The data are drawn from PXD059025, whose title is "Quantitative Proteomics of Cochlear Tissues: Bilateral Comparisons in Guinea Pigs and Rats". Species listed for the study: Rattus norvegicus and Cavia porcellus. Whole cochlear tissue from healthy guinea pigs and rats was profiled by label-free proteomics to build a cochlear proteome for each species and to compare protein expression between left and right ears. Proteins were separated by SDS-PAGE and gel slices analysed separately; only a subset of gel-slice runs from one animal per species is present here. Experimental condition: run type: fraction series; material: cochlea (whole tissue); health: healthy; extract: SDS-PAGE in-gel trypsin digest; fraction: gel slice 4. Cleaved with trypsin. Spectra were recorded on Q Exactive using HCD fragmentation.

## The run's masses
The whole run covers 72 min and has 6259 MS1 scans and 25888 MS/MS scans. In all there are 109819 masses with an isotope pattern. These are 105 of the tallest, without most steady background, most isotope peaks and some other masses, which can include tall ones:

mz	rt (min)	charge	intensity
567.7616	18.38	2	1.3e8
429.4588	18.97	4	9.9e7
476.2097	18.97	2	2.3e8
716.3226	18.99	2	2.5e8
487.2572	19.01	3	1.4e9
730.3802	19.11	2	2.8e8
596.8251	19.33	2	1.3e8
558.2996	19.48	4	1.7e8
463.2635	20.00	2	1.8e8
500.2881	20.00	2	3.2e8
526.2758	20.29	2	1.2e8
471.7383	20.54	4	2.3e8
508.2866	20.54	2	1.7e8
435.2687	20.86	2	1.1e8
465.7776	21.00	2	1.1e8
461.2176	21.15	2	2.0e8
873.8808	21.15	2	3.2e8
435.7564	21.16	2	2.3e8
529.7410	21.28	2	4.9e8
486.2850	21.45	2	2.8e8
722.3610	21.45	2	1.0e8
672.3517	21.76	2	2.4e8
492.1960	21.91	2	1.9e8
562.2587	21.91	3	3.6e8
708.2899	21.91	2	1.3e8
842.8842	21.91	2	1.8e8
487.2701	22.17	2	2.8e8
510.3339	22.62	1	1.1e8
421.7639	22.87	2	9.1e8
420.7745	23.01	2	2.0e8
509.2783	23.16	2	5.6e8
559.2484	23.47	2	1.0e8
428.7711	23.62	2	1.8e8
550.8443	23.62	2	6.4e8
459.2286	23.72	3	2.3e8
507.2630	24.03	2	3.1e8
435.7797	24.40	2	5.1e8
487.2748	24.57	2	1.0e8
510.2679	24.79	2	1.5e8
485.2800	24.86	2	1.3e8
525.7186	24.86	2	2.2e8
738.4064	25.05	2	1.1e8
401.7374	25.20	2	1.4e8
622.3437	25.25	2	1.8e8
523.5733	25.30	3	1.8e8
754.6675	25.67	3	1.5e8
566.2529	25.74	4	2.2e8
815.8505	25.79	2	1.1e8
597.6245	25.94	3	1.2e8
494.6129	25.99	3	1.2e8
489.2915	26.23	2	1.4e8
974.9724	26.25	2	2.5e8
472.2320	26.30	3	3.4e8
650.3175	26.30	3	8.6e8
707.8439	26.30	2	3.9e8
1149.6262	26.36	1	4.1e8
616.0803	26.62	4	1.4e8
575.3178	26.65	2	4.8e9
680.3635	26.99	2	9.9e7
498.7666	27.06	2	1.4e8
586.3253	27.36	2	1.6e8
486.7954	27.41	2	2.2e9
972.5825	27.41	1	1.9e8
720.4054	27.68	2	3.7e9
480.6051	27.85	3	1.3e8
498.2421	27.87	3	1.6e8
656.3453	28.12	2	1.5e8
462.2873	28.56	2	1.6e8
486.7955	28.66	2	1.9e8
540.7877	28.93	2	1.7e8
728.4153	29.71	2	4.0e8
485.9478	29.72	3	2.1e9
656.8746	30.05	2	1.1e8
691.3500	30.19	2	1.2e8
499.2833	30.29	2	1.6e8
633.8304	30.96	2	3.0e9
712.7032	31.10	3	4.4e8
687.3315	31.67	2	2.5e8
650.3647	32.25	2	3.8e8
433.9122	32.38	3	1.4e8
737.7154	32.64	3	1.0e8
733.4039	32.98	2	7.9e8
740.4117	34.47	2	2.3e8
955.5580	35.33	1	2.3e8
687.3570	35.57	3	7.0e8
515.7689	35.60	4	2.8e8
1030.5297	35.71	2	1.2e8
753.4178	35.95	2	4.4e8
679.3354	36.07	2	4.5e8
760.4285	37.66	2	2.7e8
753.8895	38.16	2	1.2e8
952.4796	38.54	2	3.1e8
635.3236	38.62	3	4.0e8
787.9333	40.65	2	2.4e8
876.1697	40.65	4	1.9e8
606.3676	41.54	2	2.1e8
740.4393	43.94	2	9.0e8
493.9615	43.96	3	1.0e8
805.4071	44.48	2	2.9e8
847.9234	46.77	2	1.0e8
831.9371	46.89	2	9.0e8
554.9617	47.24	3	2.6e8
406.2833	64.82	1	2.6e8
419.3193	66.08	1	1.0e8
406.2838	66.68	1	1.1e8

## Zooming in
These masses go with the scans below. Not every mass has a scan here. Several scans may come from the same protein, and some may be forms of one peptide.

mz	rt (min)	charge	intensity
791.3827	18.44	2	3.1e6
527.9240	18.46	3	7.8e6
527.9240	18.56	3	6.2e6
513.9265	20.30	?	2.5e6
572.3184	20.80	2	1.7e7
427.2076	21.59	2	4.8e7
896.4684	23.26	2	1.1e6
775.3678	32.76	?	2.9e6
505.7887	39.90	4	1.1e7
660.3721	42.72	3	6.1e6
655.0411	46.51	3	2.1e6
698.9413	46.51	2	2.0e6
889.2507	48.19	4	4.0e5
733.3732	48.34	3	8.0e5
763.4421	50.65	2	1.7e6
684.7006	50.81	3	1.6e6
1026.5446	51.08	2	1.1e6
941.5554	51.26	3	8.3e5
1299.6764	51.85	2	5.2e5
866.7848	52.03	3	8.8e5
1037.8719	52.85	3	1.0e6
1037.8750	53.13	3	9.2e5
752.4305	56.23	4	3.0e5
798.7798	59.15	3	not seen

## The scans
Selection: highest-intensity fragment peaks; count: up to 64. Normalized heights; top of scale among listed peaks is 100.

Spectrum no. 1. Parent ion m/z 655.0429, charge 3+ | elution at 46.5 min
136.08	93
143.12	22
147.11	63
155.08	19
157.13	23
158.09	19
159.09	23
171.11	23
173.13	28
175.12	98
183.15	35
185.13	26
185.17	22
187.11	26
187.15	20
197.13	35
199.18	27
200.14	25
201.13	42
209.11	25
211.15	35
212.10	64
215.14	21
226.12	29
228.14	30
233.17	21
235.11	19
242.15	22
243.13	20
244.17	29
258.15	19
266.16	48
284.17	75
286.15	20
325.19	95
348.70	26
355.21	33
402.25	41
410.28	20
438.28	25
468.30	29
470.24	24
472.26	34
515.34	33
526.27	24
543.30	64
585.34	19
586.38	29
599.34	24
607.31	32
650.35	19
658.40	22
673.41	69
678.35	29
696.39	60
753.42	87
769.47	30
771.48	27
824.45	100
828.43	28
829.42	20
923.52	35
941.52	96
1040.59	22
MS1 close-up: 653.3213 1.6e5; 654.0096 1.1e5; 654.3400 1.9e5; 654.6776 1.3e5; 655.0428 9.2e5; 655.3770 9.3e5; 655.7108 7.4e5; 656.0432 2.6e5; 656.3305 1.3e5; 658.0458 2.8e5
Peak annotations: y1 +K (147.11), y2 +H (284.17), y3 +A (355.21), y4 +L (468.30), y5 +M (599.34), y6 +P (696.39), y6++ (348.70), y7 +G (753.42), y8 +A (824.45), y9 +V (923.52), b2 +IP (211.15), b3 +N (325.19), b4 +I (438.28), b5 +F (585.34), b7 +AI (769.47), b9 +GD (941.52), b10 +V (1040.59), y2-H2O (266.16), a2 (183.15), a4 (410.28), int. AGP (226.12), int. VAG (228.14), int. AIG (242.15), int. PNIF (472.26), int. PNIFA (543.30)
Likeliest peptide: IPNIFAIGDVVAGPMLAHK [0.99]
From: Dihydrolipoyl dehydrogenase, mitochondrial (Dld, Q6P6R2)

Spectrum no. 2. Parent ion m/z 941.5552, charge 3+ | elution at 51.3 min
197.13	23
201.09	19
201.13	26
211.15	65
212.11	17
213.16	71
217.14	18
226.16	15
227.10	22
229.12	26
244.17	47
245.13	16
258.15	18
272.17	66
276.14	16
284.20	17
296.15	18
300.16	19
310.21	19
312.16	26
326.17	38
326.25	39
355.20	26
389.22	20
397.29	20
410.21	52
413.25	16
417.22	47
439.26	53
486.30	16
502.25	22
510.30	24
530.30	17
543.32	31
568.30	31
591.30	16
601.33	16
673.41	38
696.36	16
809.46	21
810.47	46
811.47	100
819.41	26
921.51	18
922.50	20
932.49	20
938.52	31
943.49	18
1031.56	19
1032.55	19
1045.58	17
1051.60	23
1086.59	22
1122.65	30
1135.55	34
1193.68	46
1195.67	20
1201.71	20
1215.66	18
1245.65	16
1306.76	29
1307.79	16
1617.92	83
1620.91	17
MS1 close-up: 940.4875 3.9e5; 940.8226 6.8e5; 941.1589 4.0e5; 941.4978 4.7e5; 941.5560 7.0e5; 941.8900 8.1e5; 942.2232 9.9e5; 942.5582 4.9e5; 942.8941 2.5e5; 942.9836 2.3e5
Peak annotations: y6 (673.41), y7 +H (810.47), y8 +Q (938.52), y9 +L (1051.60), y10 +A (1122.65), y11 +A (1193.68), y12 +I (1306.76), y15 +PVD (1617.92), y15++ (809.46), b2 +LV (213.16), b3 +L (326.25), b4 +A (397.29), y8-NH3 (921.51), b24-NH3++ (1195.67), int. GSL (258.15), int. VLA (284.20), int. AID (300.16), int. PVD (312.16), int. IDP (326.17), int. IDPL (439.26), int. PLLDA (510.30)
Likeliest peptide: LVLAIDPLLDAAPVDIAALQHGSLLQR [0.90]
From: Pyridine nucleotide-disulfide oxidoreductase domain-containing protein 2 (Pyroxd2, Q68FT3)

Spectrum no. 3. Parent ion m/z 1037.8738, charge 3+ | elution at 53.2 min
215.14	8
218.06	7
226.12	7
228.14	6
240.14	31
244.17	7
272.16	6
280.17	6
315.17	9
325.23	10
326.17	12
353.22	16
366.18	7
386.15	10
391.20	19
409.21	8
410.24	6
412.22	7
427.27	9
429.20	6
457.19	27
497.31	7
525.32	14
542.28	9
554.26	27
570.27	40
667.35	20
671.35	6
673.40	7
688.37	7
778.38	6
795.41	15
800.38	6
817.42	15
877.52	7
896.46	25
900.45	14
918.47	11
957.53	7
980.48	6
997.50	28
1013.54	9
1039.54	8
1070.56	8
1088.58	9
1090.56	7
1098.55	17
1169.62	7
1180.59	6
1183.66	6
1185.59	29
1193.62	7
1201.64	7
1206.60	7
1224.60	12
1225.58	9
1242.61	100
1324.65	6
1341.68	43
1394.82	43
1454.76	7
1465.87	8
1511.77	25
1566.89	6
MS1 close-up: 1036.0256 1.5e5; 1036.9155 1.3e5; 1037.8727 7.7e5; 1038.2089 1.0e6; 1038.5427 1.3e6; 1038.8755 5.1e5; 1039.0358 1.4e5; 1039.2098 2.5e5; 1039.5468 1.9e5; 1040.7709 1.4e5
Peak annotations: y3 +TDR (391.20), y4 +Y (554.26), y5 +L (667.35), y6 +Q (795.41), y7 +T (896.46), y8 +T (997.50), y9 +T (1098.55), y10 +S (1185.59), y11 +G (1242.61), y12 +V (1341.68), y13 +I (1454.76), y14 +G (1511.77), b2 +GC(cam) (218.06), b4 +PA (386.15), b5 +A (457.19), b6 +L (570.27), y6-NH3 (778.38), y8-NH3 (980.48), y11-H2O (1224.60), y11-NH3 (1225.58), y12-NH3 (1324.65), a5 (429.20), a6 (542.28), int. TL (215.14), int. NL (228.14), int. PAA (240.14), int. TLG (272.16), int. LSN (315.17), int. PAAL (353.22), int. PLSN (412.22), int. PLSNLY (688.37)
Likeliest peptide: GC(cam)PAALPLSNLYETLGIVGSTTTQLYTDR [0.99]
From: Transforming growth factor-beta-induced protein ig-h3 (Tgfbi, D4A8G5)

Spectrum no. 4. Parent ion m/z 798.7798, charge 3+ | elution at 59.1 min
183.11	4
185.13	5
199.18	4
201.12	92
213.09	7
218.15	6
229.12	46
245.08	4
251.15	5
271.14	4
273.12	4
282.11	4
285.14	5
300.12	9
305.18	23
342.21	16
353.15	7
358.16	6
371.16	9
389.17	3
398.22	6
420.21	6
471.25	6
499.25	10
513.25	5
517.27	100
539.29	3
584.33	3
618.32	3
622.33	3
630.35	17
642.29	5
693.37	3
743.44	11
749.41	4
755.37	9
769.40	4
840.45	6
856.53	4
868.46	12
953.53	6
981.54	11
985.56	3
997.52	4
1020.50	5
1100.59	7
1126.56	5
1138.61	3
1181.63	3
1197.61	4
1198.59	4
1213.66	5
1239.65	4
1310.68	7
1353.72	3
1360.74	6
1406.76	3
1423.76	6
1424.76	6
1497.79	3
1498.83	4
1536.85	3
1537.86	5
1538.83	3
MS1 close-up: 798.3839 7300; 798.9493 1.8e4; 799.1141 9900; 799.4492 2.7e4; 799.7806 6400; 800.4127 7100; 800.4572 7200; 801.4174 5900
Peak annotations: y2 +AK (218.15), y3 +S (305.18), y4 +D (420.21), y5 +P (517.27), y6 +I (630.35), y7 +L (743.44), y8 +L (856.53), y9 +E (985.56), y10 +D (1100.59), y11 +I (1213.66), y12 +F (1360.74), y13 +H (1497.79), y13++ (749.41), b2 +DI (229.12), b3 +L (342.21), b11 (1181.63), y5-H2O (499.25), a2 (201.12), int. LA (185.13), int. PD (213.09), int. DE (245.08), int. IH (251.15), int. NGV (271.14), int. TNG (273.12), int. PDS-H2O (282.11), int. HF (285.14), int. PDS (300.12), int. IDE (358.16), int. PDSA (371.16), int. IHF (398.22), int. IDEL (471.25), int. HFID (513.25)
Likeliest peptide: DILATNGVIHFIDELLIPDSAK [0.99]
From: Transforming growth factor-beta-induced protein ig-h3 (Tgfbi, D4A8G5)

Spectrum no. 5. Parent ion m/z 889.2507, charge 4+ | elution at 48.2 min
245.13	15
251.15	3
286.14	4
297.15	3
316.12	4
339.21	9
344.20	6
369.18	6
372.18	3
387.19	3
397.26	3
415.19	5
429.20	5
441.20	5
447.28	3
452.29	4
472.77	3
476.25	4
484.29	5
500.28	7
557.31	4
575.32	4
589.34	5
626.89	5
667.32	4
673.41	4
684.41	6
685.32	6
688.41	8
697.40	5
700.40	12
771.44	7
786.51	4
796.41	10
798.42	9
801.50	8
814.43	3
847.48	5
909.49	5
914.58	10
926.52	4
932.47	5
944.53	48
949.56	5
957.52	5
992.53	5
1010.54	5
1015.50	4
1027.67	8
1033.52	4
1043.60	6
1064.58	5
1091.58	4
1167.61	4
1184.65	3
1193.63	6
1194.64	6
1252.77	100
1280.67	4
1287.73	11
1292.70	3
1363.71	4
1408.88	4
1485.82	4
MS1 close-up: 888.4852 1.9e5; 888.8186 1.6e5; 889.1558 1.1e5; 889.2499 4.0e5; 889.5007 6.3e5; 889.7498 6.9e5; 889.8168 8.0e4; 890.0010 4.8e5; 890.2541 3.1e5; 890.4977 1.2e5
Peak annotations: y3 +HLK (397.26), y4 +S (484.29), y6 +TV (684.41), y7 +Y (847.48), y8 +P (944.53), y8++ (472.77), y9 +V (1043.60), y11 +PF (1287.73), y13 +PT (1485.82), b6 (575.32), b7 +I (688.41), y8-H2O (926.52), b4-H2O (339.21), b6-H2O (557.31), int. PFV (344.20), int. PVHL (447.28)
Likeliest peptide: LAATAFISQGVPVHLFSDITPTPFVPYTVSHLK [0.90]
From: Phosphoglucomutase 2 (Pgm2, F7FLB2)
Apparently also in the isolation window: GPAAAAHDAGITIFSVGVAWAPLDDLK (3+), giving y6 (700.40), y7 (771.44), b11 (932.47), y8 (957.52), b12 (1033.52), y11 (1184.65)

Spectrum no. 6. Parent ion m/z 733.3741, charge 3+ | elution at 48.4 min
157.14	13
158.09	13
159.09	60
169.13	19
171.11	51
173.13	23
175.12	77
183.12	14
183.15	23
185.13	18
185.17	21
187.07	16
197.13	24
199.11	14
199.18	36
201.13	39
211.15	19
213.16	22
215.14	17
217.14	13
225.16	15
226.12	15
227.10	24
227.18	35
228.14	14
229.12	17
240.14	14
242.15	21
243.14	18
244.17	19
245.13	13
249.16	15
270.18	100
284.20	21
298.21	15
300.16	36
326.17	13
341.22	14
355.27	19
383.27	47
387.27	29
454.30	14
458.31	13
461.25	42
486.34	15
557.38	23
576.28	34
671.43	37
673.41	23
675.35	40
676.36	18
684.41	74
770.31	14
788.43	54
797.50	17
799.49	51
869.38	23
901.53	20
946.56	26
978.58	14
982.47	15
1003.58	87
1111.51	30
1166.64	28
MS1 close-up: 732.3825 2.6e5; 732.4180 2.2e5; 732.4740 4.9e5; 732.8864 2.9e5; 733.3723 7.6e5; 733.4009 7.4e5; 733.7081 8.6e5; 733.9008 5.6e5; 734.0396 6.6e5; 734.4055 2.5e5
Peak annotations: y1 +R (175.12), y5 (461.25), y6 +D (576.28), y7 +V (675.35), y8 +L (788.43), y9 +L (901.53), b6 (770.31), b7 +V (869.38), b8 +L (982.47), b9 +E (1111.51), y1-NH3 (158.09), Imm-W (159.09)
Likeliest peptide: EHPENYVLEWLLVDASGAR [0.99]
From: Basal cell adhesion molecule (Bcam, Q9ESS6)
Apparently also in the isolation window: LGEYGFQNAVLVR (2+), giving b2 (171.11), b3 (300.16), y3 (387.27), y4 (486.34), y5 (557.38), y6 (671.43), y7 (799.49), y9 (1003.58), y10 (1166.64)

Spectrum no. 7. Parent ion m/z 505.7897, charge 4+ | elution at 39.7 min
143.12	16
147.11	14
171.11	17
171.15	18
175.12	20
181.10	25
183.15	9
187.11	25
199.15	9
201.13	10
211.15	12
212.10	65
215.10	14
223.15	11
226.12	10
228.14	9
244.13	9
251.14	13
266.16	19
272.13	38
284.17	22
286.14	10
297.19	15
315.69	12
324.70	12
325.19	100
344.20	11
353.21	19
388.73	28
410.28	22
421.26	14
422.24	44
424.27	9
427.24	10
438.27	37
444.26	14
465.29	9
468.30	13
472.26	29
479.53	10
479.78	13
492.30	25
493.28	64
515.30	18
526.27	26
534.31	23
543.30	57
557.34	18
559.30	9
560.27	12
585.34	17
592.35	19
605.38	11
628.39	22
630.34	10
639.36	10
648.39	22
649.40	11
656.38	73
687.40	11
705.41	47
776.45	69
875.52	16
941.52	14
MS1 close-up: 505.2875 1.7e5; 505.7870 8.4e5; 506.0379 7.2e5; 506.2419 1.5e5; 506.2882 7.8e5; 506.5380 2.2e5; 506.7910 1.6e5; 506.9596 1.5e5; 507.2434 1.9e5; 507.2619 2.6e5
Peak annotations: -
Likeliest peptide: unassigned

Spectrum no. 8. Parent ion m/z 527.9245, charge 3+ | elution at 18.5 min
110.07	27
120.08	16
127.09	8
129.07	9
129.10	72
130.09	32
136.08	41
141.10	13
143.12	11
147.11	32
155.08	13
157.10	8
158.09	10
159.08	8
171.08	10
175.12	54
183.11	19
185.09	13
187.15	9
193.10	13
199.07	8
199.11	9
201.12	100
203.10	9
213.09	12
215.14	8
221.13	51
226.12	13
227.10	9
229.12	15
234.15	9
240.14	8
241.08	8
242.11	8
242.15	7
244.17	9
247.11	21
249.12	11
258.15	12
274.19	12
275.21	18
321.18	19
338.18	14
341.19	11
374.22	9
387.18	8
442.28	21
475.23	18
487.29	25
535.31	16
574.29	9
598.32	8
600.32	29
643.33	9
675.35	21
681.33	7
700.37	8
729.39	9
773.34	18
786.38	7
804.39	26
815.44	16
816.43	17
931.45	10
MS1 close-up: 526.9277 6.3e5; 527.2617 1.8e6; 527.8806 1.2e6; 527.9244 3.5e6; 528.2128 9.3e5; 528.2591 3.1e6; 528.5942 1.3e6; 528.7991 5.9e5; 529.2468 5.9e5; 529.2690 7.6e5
Peak annotations: y1 +K (147.11), y2 +K (275.21), y4 +PD (487.29), y6 +NQ (729.39), y7 +S (816.43), y8 +D (931.45), b2 +DL (229.12), y1-H2O (129.10), y1-NH3 (130.09), y5-NH3 (598.32), a2 (201.12), int. PDK (341.19), Imm-Y (136.08)
Likeliest peptide: DLTTGYDSNQPDKK [0.99]
From: Phosphoglucomutase 2 (Pgm2, F7FLB2)

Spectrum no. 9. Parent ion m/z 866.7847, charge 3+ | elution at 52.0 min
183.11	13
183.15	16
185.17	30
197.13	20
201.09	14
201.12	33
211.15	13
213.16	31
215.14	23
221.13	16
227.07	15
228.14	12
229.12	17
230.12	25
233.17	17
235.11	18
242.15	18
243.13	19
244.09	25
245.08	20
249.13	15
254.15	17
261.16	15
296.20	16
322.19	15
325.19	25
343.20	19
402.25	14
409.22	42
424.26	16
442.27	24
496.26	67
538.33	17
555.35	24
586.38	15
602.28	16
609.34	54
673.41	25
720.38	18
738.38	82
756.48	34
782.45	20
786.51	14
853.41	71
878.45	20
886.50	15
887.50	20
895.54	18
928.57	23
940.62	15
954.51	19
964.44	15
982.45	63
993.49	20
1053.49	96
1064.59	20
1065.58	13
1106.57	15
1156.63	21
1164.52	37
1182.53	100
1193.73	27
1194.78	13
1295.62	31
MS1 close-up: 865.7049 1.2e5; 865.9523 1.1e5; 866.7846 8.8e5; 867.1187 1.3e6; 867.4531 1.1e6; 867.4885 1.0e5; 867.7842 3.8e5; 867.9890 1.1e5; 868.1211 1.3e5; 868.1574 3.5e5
Peak annotations: y2 +FR (322.19), y3 +S (409.22), y4 +S (496.26), y5 +L (609.34), y6 +E (738.38), y7 +D (853.41), y8 +E (982.45), y9 +A (1053.49), y10 +E (1182.53), y11 +I (1295.62), b2 +VL (213.16), b4 +TQ (442.27), b5 +I (555.35), b11 (1156.63), y6-H2O (720.38), y8-H2O (964.44), y10-H2O (1164.52), b3-H2O (296.20), b4-H2O (424.26), b5-NH3 (538.33), b8-H2O (782.45), b9-H2O (895.54), a2 (185.17), int. SI-H2O (183.11), int. LT-H2O (197.13), int. EA (201.09), int. SI (201.12), int. LT (215.14), int. ED-H2O (227.07), int. TQ (230.12), int. FI-CO (233.17), int. SF (235.11), int. QI (242.15), int. IE (243.13), int. QD (244.09), int. ED (245.08), int. FI (261.16), int. LTQ-H2O (325.19), int. LTQ (343.20)
Likeliest peptide: VLTQIGTSIQDFIEAEDELSSFR [0.99]
From: Periostin (Postn, A0A8I6AHK0)

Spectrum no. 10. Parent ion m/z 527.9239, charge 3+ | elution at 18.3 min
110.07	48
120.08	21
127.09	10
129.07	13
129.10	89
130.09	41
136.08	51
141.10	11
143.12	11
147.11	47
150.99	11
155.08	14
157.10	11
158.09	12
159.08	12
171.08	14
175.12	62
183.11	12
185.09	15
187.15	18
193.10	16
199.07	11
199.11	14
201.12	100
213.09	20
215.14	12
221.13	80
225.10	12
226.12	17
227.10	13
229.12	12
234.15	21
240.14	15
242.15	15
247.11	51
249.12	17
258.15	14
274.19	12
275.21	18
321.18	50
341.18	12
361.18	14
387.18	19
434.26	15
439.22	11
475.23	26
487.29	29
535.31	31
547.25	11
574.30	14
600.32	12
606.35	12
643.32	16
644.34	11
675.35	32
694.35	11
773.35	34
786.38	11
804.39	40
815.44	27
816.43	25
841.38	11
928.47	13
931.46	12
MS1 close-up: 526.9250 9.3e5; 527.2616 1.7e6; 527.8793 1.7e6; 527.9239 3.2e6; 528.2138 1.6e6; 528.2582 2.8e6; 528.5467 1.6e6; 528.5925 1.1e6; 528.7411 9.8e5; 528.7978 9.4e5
The same precursor as scan 8 and at about the same time. The peaks in common include scan 8's b2, y1, y2, y4, y7 and y8.
Peak annotations: y1 +K (147.11), y2 +K (275.21), y4 +PD (487.29), y7 +SNQ (816.43), y8 +D (931.46), b2 +DL (229.12), y1-H2O (129.10), y1-NH3 (130.09), a2 (201.12), int. PDK (341.18), Imm-Y (136.08)
Likeliest peptide: DLTTGYDSNQPDKK [0.90]
From: Phosphoglucomutase 2 (Pgm2, F7FLB2)

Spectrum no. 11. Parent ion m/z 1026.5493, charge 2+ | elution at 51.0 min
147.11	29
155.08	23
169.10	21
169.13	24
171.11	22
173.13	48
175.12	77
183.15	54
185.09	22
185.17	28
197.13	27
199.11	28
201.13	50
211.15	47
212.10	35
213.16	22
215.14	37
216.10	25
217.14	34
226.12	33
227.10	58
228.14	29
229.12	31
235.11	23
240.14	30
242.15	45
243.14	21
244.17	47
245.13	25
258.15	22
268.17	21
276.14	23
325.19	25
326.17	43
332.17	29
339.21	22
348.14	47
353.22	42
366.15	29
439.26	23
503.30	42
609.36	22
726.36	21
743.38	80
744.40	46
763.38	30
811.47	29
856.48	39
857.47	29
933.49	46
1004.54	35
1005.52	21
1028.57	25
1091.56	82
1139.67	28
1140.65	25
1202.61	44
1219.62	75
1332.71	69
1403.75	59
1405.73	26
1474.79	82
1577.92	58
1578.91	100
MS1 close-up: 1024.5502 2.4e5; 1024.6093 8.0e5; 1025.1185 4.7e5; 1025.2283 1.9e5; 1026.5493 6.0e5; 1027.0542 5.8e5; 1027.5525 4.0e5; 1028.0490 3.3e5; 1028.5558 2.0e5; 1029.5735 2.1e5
Peak annotations: y1 +R (175.12), y4 +TLN (503.30), y6 +ME (763.38), y8 +GL (933.49), y9 +A (1004.54), y10 +S (1091.56), y11 +Q (1219.62), y12 +I (1332.71), y13 +A (1403.75), y14 +A (1474.79), b2 +FS (235.11), b3 +M (366.15), b3-H2O (348.14), int. SAG (216.10), int. VAA (242.15), int. SML (332.17)
Likeliest peptide: FSMLVAAIQSAGLMETLNR [0.99]
From: Transforming growth factor-beta-induced protein ig-h3 (Tgfbi, D4A8G5)

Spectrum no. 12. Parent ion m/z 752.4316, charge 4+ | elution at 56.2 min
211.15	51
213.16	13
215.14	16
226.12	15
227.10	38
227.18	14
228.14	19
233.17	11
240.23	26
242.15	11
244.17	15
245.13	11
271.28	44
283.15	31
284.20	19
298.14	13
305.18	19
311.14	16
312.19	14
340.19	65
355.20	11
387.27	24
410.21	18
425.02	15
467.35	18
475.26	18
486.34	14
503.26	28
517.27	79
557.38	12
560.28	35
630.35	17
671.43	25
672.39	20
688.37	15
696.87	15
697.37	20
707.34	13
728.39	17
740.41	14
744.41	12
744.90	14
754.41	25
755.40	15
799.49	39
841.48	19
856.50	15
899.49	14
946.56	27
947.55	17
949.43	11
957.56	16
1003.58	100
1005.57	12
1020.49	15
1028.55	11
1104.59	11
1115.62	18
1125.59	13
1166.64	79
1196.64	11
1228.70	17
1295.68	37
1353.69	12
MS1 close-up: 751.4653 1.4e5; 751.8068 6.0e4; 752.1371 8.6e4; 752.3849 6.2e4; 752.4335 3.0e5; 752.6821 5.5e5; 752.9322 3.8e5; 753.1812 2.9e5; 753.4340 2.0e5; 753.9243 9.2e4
Relative to scan 4, the neutral mass is about 612.38 Da heavier. Recurring here: that scan's y3, y5 and y6. Moved by the same mass: that scan's b2 to 841.48 (b8 here).
Peak annotations: y3 +SAK (305.18), y5 +PD (517.27), y6 +I (630.35), b3 +AVI (284.20), b7 (728.39), b8 +I (841.48), y11-NH3 (1196.64), y13-H2O++ (740.41)
Likeliest peptide: AVISNKDILATNGVIHFIDELLIPDSAK [0.90]
From: Transforming growth factor-beta-induced protein ig-h3 (Tgfbi, D4A8G5)

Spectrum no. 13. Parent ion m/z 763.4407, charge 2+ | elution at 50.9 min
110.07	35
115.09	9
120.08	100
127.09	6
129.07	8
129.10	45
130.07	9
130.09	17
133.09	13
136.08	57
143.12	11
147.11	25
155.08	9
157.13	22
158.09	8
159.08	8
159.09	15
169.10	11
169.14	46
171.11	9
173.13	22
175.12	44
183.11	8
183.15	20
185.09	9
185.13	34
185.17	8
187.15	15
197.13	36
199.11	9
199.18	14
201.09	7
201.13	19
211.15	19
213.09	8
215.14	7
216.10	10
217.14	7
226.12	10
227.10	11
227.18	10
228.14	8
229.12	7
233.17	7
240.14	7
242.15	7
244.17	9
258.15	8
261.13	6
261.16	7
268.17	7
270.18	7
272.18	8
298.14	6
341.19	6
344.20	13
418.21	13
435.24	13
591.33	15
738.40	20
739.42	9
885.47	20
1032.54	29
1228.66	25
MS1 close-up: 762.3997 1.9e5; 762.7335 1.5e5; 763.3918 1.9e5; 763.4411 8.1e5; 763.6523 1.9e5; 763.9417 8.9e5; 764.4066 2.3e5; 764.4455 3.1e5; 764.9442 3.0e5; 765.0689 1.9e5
Peak annotations: y1 +R (175.12), y3 +PY (435.24), y5 +GV (591.33), y6 +F (738.40), y7 +F (885.47), y8 +F (1032.54), y10 +PV (1228.66), b2 +LA (185.13), y1-NH3 (158.09), y3-NH3 (418.21), a2 (157.13), int. PVF (344.20), Imm-F (120.08), Imm-Y (136.08)
Likeliest peptide: LAIPVFFFGVPYR [0.99]
From: Alpha-tectorin (Tecta, A6J3T0)

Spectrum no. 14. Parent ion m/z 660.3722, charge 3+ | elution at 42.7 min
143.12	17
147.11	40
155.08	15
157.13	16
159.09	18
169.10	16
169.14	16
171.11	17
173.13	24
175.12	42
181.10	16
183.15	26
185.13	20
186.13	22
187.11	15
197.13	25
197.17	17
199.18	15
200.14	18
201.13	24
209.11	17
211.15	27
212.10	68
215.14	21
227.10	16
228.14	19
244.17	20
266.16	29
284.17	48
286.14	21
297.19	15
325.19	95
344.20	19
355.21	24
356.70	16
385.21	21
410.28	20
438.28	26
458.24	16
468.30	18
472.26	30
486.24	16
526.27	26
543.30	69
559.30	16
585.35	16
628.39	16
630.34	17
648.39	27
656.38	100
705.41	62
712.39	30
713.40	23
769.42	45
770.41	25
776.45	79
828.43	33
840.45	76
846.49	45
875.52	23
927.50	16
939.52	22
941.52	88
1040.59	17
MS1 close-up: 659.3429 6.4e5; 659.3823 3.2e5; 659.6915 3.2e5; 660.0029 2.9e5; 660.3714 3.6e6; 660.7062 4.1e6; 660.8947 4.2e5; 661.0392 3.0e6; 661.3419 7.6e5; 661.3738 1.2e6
Compared with scan 1, the neutral mass is about 15.99 Da heavier. Recurring here: scan 1's b4, b5, b9, b10, y1, y2, y3 and y4. Moved by the same mass, divided by the ion's charge: scan 1's y6 to 712.39, y6++ to 356.70, y8 to 840.45, y9 to 939.52.
Peak annotations: y1 +K (147.11), y2 +H (284.17), y3 +A (355.21), y4 +L (468.30), y6 +PM(ox) (712.39), y6++ (356.70), y7++ +G (385.21), y8 +A (840.45), y9 +V (939.52), b2 +IP (211.15), b3 +N (325.19), b4 +I (438.28), b5 +F (585.35), b6 +A (656.38), b9 +IGD (941.52), b10 +V (1040.59), y2-H2O (266.16), y6-CH4SO (648.39), y7-CH4SO (705.41), y8-CH4SO (776.45), a2 (183.15), a3 (297.19), a4 (410.28), a6 (628.39), int. VAG (228.14), int. IGD (286.14), int. PNIF (472.26), int. PNIFA (543.30)
Likeliest peptide: IPNIFAIGDVVAGPM(ox)LAHK [0.98]
From: Dihydrolipoyl dehydrogenase, mitochondrial (Dld, Q6P6R2)

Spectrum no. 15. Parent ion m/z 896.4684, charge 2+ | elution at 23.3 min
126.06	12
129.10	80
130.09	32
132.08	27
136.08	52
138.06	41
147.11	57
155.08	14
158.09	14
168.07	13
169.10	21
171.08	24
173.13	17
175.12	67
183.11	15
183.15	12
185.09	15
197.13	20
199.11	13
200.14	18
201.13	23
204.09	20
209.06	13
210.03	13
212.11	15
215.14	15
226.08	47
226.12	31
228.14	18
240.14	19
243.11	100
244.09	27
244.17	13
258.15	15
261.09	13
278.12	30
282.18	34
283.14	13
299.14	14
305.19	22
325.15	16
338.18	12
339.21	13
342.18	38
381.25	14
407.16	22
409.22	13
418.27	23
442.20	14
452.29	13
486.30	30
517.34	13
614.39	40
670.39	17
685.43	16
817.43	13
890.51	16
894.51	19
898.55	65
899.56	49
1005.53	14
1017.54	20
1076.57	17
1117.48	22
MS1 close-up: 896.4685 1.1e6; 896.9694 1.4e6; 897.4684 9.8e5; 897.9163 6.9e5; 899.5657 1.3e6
Peak annotations: y1 +K (147.11), y3 +GT (305.19), y4 +I (418.27), y5 +V (517.34), y9 (890.51), y10 +D (1005.53), y11 +A (1076.57), b2 +NQ (243.11), b3 +V (342.18), y1-H2O (129.10), y1-NH3 (130.09), b2-NH3 (226.08), b3-NH3 (325.15), int. ADG (244.09)
Likeliest peptide: NQVTATTADGSTQVIGTK [0.99]
From: Dihydrolipoyl dehydrogenase, mitochondrial (Dld, Q6P6R2)

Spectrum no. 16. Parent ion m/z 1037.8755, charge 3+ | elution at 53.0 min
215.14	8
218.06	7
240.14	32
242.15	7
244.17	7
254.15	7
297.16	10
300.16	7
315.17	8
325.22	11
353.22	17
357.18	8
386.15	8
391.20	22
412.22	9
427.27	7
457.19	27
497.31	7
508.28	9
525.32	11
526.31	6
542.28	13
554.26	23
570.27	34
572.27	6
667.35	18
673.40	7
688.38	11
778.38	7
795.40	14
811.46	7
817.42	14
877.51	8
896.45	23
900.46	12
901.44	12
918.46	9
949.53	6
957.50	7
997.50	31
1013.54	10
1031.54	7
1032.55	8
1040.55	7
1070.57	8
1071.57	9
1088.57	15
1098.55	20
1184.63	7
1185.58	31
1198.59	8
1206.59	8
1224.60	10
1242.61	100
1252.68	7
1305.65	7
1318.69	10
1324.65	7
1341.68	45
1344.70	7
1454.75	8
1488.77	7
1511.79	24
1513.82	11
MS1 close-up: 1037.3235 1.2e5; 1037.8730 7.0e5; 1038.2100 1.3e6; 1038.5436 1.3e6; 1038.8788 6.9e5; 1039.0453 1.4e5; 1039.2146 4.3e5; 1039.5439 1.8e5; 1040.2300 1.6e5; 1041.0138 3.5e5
Same precursor as scan 3 and at about the same time. Shared peaks include that scan's y7, y8, y9, y10, y11, y12, y13 and y14.
Peak annotations: y3 +TDR (391.20), y4 +Y (554.26), y5 +L (667.35), y6 +Q (795.40), y7 +T (896.45), y8 +T (997.50), y9 +T (1098.55), y10 +S (1185.58), y11 +G (1242.61), y12 +V (1341.68), y13 +I (1454.75), y14 +G (1511.79), b2 +GC(cam) (218.06), b4 +PA (386.15), b5 +A (457.19), b6 +L (570.27), y6-NH3 (778.38), y11-H2O (1224.60), y12-NH3 (1324.65), a6 (542.28), int. TL (215.14), int. PAA (240.14), int. QL (242.15), int. LSN-H2O (297.16), int. LSN (315.17), int. PAAL (353.22), int. PLSN (412.22), int. PLSNLY (688.38)
Likeliest peptide: GC(cam)PAALPLSNLYETLGIVGSTTTQLYTDR [0.99]
From: Transforming growth factor-beta-induced protein ig-h3 (Tgfbi, D4A8G5)

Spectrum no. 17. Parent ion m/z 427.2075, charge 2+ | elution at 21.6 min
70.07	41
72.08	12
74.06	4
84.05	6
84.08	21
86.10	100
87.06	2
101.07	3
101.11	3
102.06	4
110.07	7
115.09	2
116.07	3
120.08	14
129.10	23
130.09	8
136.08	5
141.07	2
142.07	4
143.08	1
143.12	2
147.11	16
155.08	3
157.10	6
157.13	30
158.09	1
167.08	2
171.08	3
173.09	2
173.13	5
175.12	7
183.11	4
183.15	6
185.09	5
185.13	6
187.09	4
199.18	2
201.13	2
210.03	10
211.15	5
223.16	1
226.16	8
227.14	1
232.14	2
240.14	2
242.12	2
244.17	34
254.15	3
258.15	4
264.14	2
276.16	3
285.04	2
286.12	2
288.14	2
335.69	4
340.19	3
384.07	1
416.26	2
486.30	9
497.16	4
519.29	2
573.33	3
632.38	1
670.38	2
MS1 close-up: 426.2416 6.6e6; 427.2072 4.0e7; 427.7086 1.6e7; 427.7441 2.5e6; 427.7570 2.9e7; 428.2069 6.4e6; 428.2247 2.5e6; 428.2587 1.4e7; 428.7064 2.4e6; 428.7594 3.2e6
Peak annotations: -
Likeliest peptide: no confident match

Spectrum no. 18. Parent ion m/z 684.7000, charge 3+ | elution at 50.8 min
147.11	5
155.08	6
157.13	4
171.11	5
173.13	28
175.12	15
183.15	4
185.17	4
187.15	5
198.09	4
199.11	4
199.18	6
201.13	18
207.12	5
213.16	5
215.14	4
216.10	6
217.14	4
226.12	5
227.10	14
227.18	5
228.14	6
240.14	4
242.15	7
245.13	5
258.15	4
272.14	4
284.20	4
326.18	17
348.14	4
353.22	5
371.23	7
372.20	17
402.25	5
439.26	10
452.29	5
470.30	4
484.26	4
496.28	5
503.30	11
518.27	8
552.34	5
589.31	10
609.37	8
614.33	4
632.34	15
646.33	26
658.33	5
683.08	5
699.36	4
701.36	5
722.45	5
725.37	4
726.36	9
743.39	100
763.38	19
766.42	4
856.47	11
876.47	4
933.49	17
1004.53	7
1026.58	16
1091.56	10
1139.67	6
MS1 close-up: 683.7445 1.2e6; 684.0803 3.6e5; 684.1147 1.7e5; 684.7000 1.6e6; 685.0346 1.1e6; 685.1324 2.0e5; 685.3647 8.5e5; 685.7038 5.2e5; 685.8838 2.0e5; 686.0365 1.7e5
The same neutral mass as scan 11, at another charge and at about the same time. The peaks in common include scan 11's y1, y4, y6, y8, y9 and y10.
Peak annotations: y1 +R (175.12), y3 +LN (402.25), y4 +T (503.30), y5 +E (632.34), y6 +M (763.38), y7 +L (876.47), y8 +G (933.49), y9 +A (1004.53), y10 +S (1091.56), y2-NH3 (272.14), y5-H2O (614.33), b3-H2O (348.14), a2 (207.12), int. SAG-H2O (198.09), int. SAG (216.10), int. VAA (242.15), int. LVA (284.20)
Likeliest peptide: FSMLVAAIQSAGLMETLNR [0.99]
From: Transforming growth factor-beta-induced protein ig-h3 (Tgfbi, D4A8G5)

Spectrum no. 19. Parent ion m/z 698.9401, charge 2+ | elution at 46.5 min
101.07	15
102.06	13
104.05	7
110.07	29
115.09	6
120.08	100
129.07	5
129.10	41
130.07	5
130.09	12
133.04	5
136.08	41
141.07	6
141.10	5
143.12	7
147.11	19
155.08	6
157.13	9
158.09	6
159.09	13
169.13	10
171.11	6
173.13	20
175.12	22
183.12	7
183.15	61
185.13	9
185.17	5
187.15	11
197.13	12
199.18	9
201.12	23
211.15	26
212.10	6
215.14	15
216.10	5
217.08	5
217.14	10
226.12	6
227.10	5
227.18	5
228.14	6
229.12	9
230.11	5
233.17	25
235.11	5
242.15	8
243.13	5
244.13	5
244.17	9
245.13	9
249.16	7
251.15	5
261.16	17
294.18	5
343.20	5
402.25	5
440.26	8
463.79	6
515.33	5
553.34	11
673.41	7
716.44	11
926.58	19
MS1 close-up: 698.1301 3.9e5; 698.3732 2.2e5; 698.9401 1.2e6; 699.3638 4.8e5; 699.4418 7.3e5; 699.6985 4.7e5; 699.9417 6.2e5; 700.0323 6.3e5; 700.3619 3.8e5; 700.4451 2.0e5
Peak annotations: y1 +K (147.11), y6 (716.44), y8 +PL (926.58), y8++ (463.79), b2 +FL (261.16), y1-H2O (129.10), y1-NH3 (130.09), y2-NH3 (244.13), a2 (233.17), int. LTQ (343.20), int. PLTQ (440.26), int. PLTQL (553.34), Imm-Q (101.07), Imm-F (120.08)
Likeliest peptide: FLPLPLTQLLNK [0.90]
From: All-trans-retinol 13,14-reductase (Retsat, Q8VHE9)

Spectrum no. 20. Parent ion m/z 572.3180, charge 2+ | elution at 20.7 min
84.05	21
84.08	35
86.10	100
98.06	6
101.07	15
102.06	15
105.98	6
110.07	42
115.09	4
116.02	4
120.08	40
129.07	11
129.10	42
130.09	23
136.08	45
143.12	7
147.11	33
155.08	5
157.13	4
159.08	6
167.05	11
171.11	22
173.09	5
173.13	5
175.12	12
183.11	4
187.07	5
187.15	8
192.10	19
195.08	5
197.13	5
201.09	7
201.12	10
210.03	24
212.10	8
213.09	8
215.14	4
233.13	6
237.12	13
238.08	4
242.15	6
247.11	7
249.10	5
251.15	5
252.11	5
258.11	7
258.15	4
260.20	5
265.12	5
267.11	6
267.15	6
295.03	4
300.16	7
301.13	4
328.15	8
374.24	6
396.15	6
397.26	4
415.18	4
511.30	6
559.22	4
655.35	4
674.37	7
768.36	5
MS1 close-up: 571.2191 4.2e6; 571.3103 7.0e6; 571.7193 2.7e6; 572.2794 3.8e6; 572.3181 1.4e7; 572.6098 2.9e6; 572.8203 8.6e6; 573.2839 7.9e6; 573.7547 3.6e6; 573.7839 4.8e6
Peak annotations: y1 +K (147.11), y2 +L (260.20), y3 +N (374.24), y4 +H (511.30), y5 +Y (674.37), b2 +IG (171.11), b3 +A (242.15), y1-H2O (129.10), y1-NH3 (130.09), a2 (143.12), int. GAE (258.11), int. AEV (300.16), int. YHN (415.18), Imm-E-H2O (84.05), Imm-K-NH3 (84.08), Imm-L/I (86.10), Imm-E (102.06), Imm-H (110.07), Imm-Y (136.08)
Likeliest peptide: IGAEVYHNLK [0.95]
From: Alpha-enolase (Eno1, P04764)

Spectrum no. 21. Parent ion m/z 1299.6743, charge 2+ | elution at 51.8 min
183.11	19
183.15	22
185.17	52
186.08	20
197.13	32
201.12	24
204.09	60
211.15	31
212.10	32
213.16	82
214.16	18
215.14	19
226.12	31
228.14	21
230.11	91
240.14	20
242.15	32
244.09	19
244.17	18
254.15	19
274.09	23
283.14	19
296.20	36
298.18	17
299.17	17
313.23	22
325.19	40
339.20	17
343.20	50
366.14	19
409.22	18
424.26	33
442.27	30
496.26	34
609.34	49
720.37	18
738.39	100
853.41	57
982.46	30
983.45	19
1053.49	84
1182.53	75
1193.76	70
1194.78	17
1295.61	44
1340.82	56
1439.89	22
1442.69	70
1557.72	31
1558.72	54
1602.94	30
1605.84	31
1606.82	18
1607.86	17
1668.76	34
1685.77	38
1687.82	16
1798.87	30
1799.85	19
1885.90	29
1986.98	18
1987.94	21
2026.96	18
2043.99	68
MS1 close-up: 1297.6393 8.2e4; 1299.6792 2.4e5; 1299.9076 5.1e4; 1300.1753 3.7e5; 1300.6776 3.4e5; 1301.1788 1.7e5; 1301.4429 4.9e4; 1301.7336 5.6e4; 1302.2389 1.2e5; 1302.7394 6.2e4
The same neutral mass as scan 9, at another charge and at about the same time. Recurring here: that scan's y4, y5, y6, y7, y8, y9, y10 and y11.
Peak annotations: y3 +SFR (409.22), y4 +S (496.26), y5 +L (609.34), y6 +E (738.39), y7 +D (853.41), y8 +E (982.46), y9 +A (1053.49), y10 +E (1182.53), y11 +I (1295.61), y12 +F (1442.69), y13 +D (1557.72), y14 +Q (1685.77), y15 +I (1798.87), y16 +S (1885.90), y18 +GT (2043.99), b2 +VL (213.16), b4 +TQ (442.27), y6-H2O (720.37), y14-NH3 (1668.76), y18-NH3 (2026.96), b3-H2O (296.20), b4-H2O (424.26), a2 (185.17), int. SI-H2O (183.11), int. LT-H2O (197.13), int. SI (201.12), int. TQ-H2O (212.10), int. QI-CO (214.16), int. LT (215.14), int. TQ (230.11), int. QI (242.15), int. QD (244.09), int. QIG (299.17), int. LTQ-H2O (325.19), int. LTQ (343.20), y13 13C (1558.72)
Likeliest peptide: VLTQIGTSIQDFIEAEDELSSFR [0.99]
From: Periostin (Postn, A0A8I6AHK0)

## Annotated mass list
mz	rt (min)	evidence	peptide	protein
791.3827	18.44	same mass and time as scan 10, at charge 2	DLTTGYDSNQPDKK	Pgm2
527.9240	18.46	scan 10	DLTTGYDSNQPDKK	Pgm2
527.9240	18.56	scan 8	DLTTGYDSNQPDKK	Pgm2
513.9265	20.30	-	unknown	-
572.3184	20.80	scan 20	IGAEVYHNLK	Eno1
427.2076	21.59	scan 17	unknown	-
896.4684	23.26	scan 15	NQVTATTADGSTQVIGTK	Dld
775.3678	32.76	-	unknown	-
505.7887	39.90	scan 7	unknown	-
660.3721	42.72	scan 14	IPNIFAIGDVVAGPM(ox)LAHK	Dld
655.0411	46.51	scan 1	IPNIFAIGDVVAGPMLAHK	Dld
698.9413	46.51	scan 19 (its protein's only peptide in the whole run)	FLPLPLTQLLNK	Retsat (rests on one peptide)
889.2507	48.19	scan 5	LAATAFISQGVPVHLFSDITPTPFVPYTVSHLK	Pgm2
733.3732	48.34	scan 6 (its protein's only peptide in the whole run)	EHPENYVLEWLLVDASGAR	Bcam (rests on one peptide)
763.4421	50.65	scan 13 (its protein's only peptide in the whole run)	LAIPVFFFGVPYR	Tecta (rests on one peptide)
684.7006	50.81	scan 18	FSMLVAAIQSAGLMETLNR	Tgfbi
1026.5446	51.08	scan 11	FSMLVAAIQSAGLMETLNR	Tgfbi
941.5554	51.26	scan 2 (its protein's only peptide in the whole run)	LVLAIDPLLDAAPVDIAALQHGSLLQR	Pyroxd2 (rests on one peptide)
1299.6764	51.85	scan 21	VLTQIGTSIQDFIEAEDELSSFR	Postn
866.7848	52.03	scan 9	VLTQIGTSIQDFIEAEDELSSFR	Postn
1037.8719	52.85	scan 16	GC(cam)PAALPLSNLYETLGIVGSTTTQLYTDR	Tgfbi
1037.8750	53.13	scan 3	GC(cam)PAALPLSNLYETLGIVGSTTTQLYTDR	Tgfbi
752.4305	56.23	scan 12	AVISNKDILATNGVIHFIDELLIPDSAK	Tgfbi
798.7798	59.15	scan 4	DILATNGVIHFIDELLIPDSAK	Tgfbi

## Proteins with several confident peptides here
- Scans 1, 14 and 15: 2 peptides of Dihydrolipoyl dehydrogenase, mitochondrial (Dld, Q6P6R2). These scans cover residues 160-177 and 347-365 of its 509 residues.
- Scans 3, 4, 11, 12, 16 and 18: 4 peptides of Transforming growth factor-beta-induced protein ig-h3 (Tgfbi, D4A8G5). These scans cover residues 96-124, 350-377 and 515-533 of its 685 residues.
- Scans 5, 8 and 10: 2 peptides of Phosphoglucomutase 2 (Pgm2, F7FLB2). These scans cover residues 154-186 and 551-564 of its 643 residues.